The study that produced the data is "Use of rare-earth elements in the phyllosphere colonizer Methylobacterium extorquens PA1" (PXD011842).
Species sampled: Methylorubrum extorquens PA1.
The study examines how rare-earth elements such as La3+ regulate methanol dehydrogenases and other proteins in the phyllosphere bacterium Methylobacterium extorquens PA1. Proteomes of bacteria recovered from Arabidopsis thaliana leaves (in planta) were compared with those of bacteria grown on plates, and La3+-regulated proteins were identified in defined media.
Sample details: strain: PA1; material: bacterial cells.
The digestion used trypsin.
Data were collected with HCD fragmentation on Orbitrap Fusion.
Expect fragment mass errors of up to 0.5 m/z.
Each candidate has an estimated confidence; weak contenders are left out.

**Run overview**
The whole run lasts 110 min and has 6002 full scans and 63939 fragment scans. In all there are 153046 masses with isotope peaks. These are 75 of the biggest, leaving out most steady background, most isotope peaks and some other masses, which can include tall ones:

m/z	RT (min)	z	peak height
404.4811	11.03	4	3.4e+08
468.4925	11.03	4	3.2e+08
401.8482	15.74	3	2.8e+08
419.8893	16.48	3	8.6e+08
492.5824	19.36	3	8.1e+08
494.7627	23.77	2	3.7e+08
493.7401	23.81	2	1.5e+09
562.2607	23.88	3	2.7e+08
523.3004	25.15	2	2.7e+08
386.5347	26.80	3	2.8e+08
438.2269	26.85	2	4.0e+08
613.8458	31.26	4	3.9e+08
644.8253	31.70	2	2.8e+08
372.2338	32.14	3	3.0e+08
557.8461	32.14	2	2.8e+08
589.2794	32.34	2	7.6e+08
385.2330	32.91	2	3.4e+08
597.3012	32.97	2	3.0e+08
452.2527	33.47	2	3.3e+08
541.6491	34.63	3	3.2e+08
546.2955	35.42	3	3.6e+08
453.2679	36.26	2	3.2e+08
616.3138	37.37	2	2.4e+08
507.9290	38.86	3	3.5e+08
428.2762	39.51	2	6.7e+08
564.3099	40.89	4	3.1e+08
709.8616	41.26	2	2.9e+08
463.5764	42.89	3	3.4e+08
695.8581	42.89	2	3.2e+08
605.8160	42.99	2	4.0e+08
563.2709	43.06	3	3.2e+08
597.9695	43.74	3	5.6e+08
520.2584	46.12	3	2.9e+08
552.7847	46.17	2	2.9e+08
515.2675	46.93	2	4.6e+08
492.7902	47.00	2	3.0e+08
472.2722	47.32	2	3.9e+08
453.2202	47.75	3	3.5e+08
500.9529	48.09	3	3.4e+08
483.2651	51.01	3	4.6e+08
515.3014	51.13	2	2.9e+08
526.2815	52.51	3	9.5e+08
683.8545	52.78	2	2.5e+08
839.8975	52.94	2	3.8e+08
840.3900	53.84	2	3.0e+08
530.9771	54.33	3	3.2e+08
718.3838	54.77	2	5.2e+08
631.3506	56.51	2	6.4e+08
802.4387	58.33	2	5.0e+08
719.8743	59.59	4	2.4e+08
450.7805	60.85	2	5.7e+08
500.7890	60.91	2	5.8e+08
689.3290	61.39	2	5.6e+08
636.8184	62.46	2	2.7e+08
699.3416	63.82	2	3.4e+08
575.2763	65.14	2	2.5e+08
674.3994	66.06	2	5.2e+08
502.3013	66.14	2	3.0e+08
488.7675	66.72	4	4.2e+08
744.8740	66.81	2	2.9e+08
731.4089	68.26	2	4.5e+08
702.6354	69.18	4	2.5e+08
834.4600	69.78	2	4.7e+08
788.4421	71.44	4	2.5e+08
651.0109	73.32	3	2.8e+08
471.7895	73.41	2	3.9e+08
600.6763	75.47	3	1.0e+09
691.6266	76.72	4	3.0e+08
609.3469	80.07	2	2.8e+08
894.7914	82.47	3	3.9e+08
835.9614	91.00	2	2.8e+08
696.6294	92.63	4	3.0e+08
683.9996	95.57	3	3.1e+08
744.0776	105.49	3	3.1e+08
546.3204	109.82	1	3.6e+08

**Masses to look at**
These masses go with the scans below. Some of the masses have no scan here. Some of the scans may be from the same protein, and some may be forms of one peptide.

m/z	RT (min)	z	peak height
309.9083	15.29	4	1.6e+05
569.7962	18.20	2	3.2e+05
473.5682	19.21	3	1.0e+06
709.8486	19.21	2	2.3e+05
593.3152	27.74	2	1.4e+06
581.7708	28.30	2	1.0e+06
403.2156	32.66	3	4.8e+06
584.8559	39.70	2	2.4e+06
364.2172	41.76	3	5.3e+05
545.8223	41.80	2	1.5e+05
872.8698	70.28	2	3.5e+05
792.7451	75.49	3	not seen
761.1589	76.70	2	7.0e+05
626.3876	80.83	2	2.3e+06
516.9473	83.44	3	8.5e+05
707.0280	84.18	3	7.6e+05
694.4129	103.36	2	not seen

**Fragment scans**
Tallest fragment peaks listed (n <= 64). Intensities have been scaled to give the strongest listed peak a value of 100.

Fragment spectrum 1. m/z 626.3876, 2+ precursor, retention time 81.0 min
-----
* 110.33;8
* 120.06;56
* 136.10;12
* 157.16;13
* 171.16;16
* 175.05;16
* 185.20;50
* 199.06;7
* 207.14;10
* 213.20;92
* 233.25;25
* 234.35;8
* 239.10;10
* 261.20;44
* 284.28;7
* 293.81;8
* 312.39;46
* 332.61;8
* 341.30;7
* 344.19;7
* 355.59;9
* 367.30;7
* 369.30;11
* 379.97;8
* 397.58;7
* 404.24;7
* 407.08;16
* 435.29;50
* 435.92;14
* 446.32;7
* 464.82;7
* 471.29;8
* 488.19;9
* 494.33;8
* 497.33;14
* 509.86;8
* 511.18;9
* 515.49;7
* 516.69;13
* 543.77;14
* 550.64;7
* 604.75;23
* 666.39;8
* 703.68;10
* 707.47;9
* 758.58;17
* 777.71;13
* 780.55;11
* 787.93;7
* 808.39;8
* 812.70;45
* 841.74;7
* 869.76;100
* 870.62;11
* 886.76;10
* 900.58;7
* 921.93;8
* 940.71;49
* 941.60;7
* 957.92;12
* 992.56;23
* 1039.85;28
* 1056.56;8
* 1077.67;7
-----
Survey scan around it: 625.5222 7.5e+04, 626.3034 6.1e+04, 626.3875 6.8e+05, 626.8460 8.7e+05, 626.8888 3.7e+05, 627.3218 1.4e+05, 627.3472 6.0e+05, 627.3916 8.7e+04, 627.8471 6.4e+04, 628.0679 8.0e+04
Identified fragments:
869.76  y9+
213.20  b2+
435.29  y9++
185.20  a2+
940.71  y10+
312.39  b3+
812.70  y8+
1039.85  y11+
992.56  b11+
407.08  y8++
543.77  y5+
870.62  y9+ 13C
355.59  a4+
284.28  a3+
941.60  y10+ 13C
Best hit: IVVAGPGDLLGLK (99%)
Protein: Long-chain-fatty-acid--CoA ligase (BK022_19075, A0A1S1P2B6, Methylorubrum extorquens)

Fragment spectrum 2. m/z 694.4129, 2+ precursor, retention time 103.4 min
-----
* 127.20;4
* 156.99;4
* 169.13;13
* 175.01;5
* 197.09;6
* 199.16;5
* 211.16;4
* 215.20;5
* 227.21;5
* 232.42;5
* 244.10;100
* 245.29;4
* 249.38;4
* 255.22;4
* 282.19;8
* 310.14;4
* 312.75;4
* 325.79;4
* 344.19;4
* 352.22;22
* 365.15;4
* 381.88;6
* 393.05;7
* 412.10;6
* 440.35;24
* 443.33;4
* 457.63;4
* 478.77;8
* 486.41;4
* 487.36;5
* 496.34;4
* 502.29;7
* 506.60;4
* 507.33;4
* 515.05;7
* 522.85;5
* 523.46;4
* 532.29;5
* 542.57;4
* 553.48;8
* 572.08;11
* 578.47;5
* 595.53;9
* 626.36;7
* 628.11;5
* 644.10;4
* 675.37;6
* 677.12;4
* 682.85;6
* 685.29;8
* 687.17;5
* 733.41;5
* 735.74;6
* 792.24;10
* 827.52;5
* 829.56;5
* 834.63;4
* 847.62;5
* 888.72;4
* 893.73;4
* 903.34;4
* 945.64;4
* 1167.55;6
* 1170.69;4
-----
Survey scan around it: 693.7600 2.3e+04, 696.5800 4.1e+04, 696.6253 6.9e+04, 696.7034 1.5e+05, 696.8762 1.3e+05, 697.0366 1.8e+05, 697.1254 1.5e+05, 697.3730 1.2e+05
Identified fragments: none made
Best hit: no confident match

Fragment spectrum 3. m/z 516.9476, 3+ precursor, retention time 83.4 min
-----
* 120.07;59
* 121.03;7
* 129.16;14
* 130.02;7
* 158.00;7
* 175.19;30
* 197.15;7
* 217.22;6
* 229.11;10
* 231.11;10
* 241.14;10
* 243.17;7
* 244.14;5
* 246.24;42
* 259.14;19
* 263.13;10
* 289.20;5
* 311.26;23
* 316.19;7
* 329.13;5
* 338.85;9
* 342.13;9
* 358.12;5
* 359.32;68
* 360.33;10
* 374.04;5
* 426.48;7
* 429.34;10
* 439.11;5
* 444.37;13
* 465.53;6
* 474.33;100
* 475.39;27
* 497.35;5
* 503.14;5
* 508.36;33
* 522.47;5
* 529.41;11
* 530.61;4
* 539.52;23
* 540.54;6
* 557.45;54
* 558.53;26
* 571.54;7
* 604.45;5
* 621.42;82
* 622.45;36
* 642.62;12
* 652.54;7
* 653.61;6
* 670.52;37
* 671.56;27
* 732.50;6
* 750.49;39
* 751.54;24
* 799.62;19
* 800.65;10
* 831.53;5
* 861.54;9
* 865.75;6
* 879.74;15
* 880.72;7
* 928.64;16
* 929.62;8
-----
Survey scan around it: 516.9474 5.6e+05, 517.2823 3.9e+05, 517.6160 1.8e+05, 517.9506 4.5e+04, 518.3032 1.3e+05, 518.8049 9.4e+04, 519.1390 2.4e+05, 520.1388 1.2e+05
Identified fragments:
474.33  y4+
621.42  y5+
359.32  y3+
120.07  immonium F
557.45  b5+
246.24  y2+
750.49  y6+
670.52  b6+
622.45  y5+ 13C
175.19  y1+
475.39  y4+ 13C
558.53  b5+ 13C
751.54  y6+ 13C
539.52  b5-H2O+
311.26  y5++
799.62  b7+
928.64  b8+
444.37  b4+
529.41  a5+ or b9-H2O++
800.65  b7+ 13C
360.33  y3+ 13C
861.54  y7-H2O+
929.62  b8+ 13C
540.54  b5-H2O+ 13C
732.50  y6-H2O+
604.45  y5-NH3+
Best hit: KLDSLLEEFDIAR (99%)
Protein: Lipopolysaccharide export system ATP-binding protein LptB (BK022_12820, A0A1S1P8V7, Methylorubrum extorquens)

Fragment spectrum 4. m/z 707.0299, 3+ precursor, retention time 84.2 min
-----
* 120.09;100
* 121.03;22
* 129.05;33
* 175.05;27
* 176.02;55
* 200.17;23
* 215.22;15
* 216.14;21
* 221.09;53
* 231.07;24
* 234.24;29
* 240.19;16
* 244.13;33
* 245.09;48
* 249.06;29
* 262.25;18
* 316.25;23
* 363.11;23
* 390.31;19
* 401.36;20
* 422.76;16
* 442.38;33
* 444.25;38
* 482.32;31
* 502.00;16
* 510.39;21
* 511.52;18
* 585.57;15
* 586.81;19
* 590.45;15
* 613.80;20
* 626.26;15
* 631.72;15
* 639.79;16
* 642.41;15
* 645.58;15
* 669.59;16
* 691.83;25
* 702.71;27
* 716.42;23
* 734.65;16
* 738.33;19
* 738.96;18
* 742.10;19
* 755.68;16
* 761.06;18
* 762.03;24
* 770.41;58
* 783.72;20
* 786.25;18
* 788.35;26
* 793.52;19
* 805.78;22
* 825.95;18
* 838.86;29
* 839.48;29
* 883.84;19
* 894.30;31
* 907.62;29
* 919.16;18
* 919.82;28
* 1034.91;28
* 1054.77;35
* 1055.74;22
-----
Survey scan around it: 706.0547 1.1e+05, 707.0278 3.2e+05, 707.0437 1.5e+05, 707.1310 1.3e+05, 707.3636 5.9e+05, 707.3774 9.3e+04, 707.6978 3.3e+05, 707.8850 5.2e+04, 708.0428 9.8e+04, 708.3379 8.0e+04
Identified fragments:
120.09  immonium F
770.41  y14++
221.09  a2+
1054.77  y9+
129.05  y1-H2O+
244.13  y2+
907.62  y8+
249.06  b2+
691.83  y12++
231.07  b2-H2O+
363.11  b3+
1055.74  y9+ 13C
805.78  y15++
510.39  b4+
793.52  y7+
Best hit: FTNFAGVNTLFNALNNHPK (99%)
Protein: Long-chain-fatty-acid--CoA ligase (BK022_19075, A0A1S1P2B6, Methylorubrum extorquens)

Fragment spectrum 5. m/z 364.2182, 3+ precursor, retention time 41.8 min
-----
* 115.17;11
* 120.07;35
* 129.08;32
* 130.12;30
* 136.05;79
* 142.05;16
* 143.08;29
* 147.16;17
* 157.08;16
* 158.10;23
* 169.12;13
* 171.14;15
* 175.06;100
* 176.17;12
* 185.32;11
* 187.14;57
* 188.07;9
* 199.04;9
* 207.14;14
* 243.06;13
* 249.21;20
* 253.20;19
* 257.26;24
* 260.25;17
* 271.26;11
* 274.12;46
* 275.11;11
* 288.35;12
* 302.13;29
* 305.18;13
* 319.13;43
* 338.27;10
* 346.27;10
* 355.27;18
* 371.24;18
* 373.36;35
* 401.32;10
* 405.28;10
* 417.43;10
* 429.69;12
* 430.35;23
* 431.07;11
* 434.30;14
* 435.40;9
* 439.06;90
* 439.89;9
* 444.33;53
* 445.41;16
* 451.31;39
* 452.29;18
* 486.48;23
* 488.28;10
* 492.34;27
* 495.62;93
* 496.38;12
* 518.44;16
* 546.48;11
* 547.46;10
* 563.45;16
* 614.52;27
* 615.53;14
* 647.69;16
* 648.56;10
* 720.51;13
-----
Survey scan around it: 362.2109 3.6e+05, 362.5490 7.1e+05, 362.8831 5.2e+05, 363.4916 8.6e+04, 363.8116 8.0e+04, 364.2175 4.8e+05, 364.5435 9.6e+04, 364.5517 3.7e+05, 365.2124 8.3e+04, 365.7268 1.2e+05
Identified fragments:
175.06  y1+
495.62  y8++
439.06  y7++
187.14  a2+
444.33  y4+
274.12  y2+
120.07  immonium F
373.36  y3+
371.24  b3+
355.27  y3-H2O+
518.44  b4+
445.41  y4+ 13C
720.51  y6+
Best hit: TLRFEAVVR (99%)
Protein: Long-chain-fatty-acid--CoA ligase (BK022_19075, A0A1S1P2B6, Methylorubrum extorquens)

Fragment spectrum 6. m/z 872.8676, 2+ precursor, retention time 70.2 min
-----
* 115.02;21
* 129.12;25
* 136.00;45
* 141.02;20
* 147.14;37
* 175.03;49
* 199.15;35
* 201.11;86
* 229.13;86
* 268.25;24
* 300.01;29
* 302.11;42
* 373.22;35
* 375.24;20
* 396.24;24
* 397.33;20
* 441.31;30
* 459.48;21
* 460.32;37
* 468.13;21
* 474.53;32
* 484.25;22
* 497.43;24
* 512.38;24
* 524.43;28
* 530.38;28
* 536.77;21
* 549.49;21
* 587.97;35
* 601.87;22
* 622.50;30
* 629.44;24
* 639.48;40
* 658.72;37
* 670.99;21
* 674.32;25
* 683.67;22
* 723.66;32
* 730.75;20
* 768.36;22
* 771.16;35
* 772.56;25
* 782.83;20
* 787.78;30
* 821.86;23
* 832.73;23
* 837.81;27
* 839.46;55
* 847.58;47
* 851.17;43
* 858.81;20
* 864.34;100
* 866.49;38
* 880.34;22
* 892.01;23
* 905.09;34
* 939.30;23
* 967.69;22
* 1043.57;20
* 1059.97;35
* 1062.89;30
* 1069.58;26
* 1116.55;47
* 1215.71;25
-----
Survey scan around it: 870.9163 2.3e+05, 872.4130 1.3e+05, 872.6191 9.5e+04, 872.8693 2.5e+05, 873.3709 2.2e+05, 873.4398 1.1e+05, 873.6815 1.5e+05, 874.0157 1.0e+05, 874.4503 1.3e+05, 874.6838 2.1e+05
Identified fragments:
864.34  prec-H2O++
201.11  a2+
229.13  b2+
839.46  y7+
175.03  y1+
1116.55  y10+
136.00  immonium Y
639.48  y5+
723.66  y13++
300.01  b3+
530.38  b5+
524.43  y4+
1215.71  y11+
629.44  b6+
512.38  b5-H2O+
768.36  y6+
Best hit: DIADDVGGYAEDAYDR (99%)
Protein: CsbD family protein (KEC54_27015, A0AAX3WH12, Methylorubrum extorquens)

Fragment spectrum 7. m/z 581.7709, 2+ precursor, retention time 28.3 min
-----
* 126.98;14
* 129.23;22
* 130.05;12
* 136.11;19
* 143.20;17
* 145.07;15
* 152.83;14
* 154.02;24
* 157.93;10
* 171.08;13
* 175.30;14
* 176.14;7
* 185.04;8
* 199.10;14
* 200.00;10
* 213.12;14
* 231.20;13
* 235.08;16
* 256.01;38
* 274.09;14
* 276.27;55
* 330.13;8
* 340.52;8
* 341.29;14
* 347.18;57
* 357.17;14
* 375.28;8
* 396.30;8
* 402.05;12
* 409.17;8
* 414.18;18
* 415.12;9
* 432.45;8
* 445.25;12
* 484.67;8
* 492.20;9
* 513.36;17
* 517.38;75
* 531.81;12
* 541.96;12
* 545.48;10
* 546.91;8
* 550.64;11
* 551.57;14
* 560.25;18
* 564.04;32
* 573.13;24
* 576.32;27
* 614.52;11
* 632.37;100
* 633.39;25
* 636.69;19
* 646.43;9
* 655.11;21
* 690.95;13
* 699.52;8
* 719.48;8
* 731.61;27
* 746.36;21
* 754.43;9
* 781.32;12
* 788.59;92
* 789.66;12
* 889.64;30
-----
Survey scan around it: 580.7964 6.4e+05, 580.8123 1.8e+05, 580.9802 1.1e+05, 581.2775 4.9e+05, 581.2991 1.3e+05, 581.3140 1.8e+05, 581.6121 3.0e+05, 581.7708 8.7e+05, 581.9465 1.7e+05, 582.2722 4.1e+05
Identified fragments:
632.37  y6+
788.59  y8+
517.38  y5+
347.18  y3+
256.01  b3-H2O+
889.64  y9+
731.61  y7+
633.39  y6+ 13C
573.13  prec-H2O++
414.18  b5-H2O+
513.36  b6-H2O+
145.07  b2+
175.30  y1+
274.09  b3+
357.17  b4-H2O+
789.66  y8+ 13C
646.43  b7+
432.45  b5+
375.28  b4+
Best hit: GSETGVDGIGDR (99%)
Protein: Long-chain-fatty-acid--CoA ligase (BK022_19075, A0A1S1P2B6, Methylorubrum extorquens)

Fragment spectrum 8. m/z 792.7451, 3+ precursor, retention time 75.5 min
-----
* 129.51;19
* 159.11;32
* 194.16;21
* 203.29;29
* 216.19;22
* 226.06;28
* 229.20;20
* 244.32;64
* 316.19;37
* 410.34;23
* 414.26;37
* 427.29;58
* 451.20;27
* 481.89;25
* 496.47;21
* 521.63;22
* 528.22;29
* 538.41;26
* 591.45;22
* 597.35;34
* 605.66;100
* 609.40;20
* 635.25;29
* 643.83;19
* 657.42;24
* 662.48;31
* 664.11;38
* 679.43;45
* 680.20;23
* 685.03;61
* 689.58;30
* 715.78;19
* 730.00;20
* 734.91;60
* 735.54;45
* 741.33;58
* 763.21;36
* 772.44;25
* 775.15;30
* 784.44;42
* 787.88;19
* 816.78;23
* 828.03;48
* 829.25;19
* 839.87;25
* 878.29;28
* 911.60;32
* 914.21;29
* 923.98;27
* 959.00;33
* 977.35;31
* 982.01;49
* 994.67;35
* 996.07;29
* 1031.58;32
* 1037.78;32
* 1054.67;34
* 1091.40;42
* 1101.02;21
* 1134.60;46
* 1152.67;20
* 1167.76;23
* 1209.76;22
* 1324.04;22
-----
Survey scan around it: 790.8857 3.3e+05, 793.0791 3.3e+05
Identified fragments:
605.66  b11++
244.32  y2+
741.33  y13++
828.03  b15++
735.54  b13++
994.67  b9+
1054.67  y9+
635.25  y11++
203.29  b3++
528.22  y9++
1167.76  y10+
1209.76  b11+
591.45  y5-H2O+
609.40  y5+
Best hit: TRFTNFAGVNTLFNALNNHPK (99%)
Protein: Long-chain-fatty-acid--CoA ligase (BK022_19075, A0A1S1P2B6, Methylorubrum extorquens)

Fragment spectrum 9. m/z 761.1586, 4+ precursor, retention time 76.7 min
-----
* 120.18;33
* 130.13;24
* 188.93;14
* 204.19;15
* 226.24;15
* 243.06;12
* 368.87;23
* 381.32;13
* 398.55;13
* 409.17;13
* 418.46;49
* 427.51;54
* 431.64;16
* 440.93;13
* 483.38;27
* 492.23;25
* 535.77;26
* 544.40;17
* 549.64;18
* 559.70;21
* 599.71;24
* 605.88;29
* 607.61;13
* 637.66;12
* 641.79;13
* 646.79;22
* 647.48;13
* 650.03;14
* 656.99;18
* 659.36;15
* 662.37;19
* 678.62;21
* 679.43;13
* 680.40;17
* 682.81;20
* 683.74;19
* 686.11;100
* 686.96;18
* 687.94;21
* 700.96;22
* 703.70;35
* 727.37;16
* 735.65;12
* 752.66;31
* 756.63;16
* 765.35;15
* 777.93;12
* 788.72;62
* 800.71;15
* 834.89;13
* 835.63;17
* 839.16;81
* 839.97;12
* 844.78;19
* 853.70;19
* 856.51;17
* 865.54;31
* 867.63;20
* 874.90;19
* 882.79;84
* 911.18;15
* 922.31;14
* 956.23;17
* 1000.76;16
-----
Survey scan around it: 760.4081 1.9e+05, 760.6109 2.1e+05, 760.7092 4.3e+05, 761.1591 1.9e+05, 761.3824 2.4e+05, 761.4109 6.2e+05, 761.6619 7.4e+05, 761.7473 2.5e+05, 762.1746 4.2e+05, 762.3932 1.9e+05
Identified fragments: none made
Best hit: not identified

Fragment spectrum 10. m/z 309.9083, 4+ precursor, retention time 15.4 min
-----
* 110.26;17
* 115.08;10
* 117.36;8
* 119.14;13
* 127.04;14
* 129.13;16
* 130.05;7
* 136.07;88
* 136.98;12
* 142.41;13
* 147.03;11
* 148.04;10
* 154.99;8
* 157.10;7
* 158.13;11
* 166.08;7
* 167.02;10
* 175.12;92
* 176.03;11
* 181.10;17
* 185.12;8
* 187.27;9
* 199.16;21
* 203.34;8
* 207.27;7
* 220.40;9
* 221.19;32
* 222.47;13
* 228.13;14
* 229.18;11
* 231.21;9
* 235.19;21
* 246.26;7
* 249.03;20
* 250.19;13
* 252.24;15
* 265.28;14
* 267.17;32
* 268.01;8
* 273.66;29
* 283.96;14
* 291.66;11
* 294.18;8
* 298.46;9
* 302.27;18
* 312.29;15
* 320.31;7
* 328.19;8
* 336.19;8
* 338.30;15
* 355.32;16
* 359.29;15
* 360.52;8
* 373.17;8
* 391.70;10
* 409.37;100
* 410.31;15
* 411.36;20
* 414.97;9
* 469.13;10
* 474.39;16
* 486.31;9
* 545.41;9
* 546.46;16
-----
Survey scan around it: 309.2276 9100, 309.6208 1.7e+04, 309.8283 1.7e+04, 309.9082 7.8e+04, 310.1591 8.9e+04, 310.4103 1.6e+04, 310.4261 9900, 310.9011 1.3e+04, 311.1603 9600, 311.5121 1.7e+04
Identified fragments:
409.37  y3+
175.12  y1+
136.07  immonium Y
110.26  immonium H
546.46  y4+
410.31  y3+ 13C
338.30  y5++
312.29  y2+
414.97  b7++
294.18  y2-H2O+
Best hit: IIYGDEHPHR (95%)
Protein: Urea carboxylase-associated family protein (KEC54_13990, A0A2N9ARR7, Methylorubrum extorquens)

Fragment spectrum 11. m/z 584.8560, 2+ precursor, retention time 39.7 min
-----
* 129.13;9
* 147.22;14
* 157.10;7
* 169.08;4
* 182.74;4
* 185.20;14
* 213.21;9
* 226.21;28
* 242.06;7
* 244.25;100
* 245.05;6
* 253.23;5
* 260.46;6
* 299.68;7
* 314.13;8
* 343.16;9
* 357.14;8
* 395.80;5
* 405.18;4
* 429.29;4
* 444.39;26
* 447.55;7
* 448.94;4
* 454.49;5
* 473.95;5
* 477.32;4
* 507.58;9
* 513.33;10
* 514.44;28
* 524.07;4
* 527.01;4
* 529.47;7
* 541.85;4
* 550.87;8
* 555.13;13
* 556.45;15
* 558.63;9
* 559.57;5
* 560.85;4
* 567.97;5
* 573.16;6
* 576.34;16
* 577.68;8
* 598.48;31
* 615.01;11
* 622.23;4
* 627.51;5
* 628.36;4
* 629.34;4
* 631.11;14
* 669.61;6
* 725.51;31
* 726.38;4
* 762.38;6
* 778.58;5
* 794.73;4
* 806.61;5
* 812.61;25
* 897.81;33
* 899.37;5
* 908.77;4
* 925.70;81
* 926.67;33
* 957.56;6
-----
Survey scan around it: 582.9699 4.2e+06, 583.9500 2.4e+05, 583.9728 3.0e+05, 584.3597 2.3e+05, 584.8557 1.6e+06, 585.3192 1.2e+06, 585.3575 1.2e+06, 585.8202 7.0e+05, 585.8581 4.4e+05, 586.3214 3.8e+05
Identified fragments:
244.25  y2+
925.70  b8+
926.67  b8+ 13C
725.51  b6+
226.21  y2-H2O+
444.39  y4+
812.61  b7+
147.22  y1+
129.13  a1+ or y1-H2O+
253.23  b2-NH3+
454.49  a4+
726.38  b6+ 13C
Best hit: RIVIQDSLPK (99%)
Protein: Long-chain-fatty-acid--CoA ligase (BK022_19075, A0A1S1P2B6, Methylorubrum extorquens)

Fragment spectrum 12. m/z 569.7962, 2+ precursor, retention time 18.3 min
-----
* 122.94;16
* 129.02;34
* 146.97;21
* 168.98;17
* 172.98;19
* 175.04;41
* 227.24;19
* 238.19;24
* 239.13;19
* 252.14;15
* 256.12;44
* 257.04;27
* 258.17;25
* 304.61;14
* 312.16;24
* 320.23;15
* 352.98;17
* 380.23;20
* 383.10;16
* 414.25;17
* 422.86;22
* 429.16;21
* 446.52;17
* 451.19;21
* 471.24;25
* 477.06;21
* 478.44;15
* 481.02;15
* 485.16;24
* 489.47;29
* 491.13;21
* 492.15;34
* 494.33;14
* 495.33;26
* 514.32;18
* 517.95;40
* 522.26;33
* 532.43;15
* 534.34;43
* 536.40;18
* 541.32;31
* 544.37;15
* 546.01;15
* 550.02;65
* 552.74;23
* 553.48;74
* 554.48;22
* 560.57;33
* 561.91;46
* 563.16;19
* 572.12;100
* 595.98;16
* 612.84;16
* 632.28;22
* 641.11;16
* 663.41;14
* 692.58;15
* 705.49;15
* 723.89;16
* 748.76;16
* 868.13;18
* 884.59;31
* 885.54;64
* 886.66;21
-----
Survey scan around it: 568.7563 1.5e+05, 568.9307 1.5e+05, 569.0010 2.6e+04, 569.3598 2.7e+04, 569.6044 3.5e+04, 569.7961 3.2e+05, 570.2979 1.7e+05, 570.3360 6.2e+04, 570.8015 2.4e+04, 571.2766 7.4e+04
Identified fragments: none made
Best hit: no reliable match

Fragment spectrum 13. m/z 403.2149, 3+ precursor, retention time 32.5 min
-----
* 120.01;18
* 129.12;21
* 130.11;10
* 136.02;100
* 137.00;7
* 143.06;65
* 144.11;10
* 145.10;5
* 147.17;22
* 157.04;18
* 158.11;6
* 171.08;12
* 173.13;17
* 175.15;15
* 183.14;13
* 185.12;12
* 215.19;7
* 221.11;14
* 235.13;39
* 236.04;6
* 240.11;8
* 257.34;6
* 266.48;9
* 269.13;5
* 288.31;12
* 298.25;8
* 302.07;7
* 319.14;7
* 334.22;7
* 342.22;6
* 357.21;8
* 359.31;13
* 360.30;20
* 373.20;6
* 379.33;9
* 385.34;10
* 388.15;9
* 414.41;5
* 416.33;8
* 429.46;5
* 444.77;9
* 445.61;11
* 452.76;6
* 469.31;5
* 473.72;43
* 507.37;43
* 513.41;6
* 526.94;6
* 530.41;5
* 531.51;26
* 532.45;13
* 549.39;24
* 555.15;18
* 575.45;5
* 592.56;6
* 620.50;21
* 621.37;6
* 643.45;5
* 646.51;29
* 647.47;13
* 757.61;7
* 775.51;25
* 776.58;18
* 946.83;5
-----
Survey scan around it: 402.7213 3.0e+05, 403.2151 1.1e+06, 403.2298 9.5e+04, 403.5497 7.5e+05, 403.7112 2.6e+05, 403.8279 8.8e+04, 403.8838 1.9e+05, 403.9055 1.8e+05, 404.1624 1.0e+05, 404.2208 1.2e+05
Identified fragments: none made
Best hit: not identified

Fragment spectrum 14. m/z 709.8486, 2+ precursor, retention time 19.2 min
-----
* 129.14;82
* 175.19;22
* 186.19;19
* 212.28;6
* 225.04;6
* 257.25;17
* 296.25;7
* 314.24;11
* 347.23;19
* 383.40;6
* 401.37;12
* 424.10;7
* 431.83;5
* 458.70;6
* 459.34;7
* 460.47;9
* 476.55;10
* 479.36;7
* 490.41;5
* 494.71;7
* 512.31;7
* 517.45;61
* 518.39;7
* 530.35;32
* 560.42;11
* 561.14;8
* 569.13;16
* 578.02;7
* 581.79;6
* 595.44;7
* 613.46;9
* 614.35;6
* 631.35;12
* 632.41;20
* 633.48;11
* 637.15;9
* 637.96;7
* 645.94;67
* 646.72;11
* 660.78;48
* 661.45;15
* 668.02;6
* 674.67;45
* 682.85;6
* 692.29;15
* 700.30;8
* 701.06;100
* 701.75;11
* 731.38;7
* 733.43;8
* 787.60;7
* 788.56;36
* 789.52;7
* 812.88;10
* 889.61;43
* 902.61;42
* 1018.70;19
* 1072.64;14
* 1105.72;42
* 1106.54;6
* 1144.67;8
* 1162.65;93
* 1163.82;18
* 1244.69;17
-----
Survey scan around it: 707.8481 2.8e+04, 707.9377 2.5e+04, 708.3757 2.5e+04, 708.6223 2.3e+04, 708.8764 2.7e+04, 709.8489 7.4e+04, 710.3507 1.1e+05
Against scan 7, this peptide measures about 256.16 Da heavier. The peaks in common include scan 7's y1+, y3+, y5+, y6+, y7+, y8+ and y9+. Moved by the same mass: scan 7's b2+ to 401.37 (b5+ here), b3+ to 530.35 (b6+ here), b4+ to 631.35 (b7+ here), b7+ to 902.61 (b10+ here).
Identified fragments:
701.06  prec-H2O++
1162.65  y12+
129.14  b2+
645.94  y13++
517.45  y5+
674.67  y14++
889.61  y9+
902.61  b10+
1105.72  y11+
788.56  y8+
530.35  b6+
175.19  y1+
632.41  y6+
347.23  y3+
1018.70  y10+
1163.82  y12+ 13C
257.25  b3+
1244.69  b14+
1072.64  b12+
631.35  b7+
401.37  b5+
314.24  b4+
633.48  y6+ 13C
701.75  prec-NH3++
637.15  y13-H2O++
613.46  b7-H2O+
460.47  y4+
1144.67  y12-H2O+
518.39  y5+ 13C
787.60  b9+
296.25  b4-H2O+
789.52  y8+ 13C
512.31  b6-H2O+
731.38  y7+
1106.54  y11+ 13C
581.79  y12++
383.40  b5-H2O+
Best hit: AGKGSETGVDGIGDR (99%)
Protein: Long-chain-fatty-acid--CoA ligase (BK022_19075, A0A1S1P2B6, Methylorubrum extorquens)

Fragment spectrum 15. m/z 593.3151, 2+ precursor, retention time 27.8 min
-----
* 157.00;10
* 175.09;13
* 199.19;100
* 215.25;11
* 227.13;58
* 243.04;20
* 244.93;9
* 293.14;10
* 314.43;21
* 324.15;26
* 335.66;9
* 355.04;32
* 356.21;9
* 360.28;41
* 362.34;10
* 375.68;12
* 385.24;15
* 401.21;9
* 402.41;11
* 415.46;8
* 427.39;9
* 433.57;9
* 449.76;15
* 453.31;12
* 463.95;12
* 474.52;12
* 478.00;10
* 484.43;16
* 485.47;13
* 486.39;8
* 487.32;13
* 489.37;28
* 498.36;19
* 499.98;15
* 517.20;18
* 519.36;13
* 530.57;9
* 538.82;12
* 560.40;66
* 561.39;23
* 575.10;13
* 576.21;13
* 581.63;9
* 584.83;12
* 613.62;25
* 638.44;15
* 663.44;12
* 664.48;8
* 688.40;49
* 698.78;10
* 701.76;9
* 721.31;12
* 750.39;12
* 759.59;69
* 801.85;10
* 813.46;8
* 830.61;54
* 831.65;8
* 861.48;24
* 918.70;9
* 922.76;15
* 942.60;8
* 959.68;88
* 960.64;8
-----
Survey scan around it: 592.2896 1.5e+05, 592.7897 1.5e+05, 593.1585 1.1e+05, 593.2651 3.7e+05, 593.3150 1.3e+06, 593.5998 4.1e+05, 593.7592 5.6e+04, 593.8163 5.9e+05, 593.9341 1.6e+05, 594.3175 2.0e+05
Identified fragments:
199.19  a2+
959.68  y9+
759.59  y7+
560.40  y5+
227.13  b2+
830.61  y8+
688.40  y6+
360.28  y3+
489.37  y4+
561.39  y5+ 13C
498.36  b5+
175.09  y1+
427.39  b4+
831.65  y8+ 13C
960.64  y9+ 13C
813.46  y8-NH3+
Best hit: ILEAAQAEGQR (99%)
Protein: PepSY domain-containing protein (KEC54_27235, A0AAX3WH15, Methylorubrum extorquens)

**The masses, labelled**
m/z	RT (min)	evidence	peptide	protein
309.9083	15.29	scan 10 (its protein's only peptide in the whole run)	IIYGDEHPHR	Urea carboxylase-associated family protein (A0A2N9ARR7) (rests on one peptide)
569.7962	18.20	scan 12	unknown	-
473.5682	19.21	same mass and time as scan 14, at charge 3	AGKGSETGVDGIGDR	Long-chain-fatty-acid--CoA ligase (A0A1S1P2B6)
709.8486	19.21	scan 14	AGKGSETGVDGIGDR	Long-chain-fatty-acid--CoA ligase (A0A1S1P2B6)
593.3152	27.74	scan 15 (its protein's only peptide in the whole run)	ILEAAQAEGQR	PepSY domain-containing protein (A0AAX3WH15) (rests on one peptide)
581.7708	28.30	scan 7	GSETGVDGIGDR	Long-chain-fatty-acid--CoA ligase (A0A1S1P2B6)
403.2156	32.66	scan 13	unknown	-
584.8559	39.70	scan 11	RIVIQDSLPK	Long-chain-fatty-acid--CoA ligase (A0A1S1P2B6)
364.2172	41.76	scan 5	TLRFEAVVR	Long-chain-fatty-acid--CoA ligase (A0A1S1P2B6)
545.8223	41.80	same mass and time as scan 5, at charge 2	TLRFEAVVR	Long-chain-fatty-acid--CoA ligase (A0A1S1P2B6)
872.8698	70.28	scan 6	DIADDVGGYAEDAYDR	CsbD family protein (A0AAX3WH12)
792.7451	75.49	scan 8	TRFTNFAGVNTLFNALNNHPK	Long-chain-fatty-acid--CoA ligase (A0A1S1P2B6)
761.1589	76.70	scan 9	unknown	-
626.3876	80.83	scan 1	IVVAGPGDLLGLK	Long-chain-fatty-acid--CoA ligase (A0A1S1P2B6)
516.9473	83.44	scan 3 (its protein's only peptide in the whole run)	KLDSLLEEFDIAR	Lipopolysaccharide export system ATP-binding protein LptB (A0A1S1P8V7) (rests on one peptide)
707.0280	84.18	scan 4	FTNFAGVNTLFNALNNHPK	Long-chain-fatty-acid--CoA ligase (A0A1S1P2B6)
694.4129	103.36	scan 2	unknown	-

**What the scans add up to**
- Scans 1, 4, 5, 7, 8, 11 and 14: 7 peptides of Long-chain-fatty-acid--CoA ligase (BK022_19075, A0A1S1P2B6, Methylorubrum extorquens). These scans cover residues 79-93, 165-177, 202-210, 318-338 and 550-559 of its 578 residues.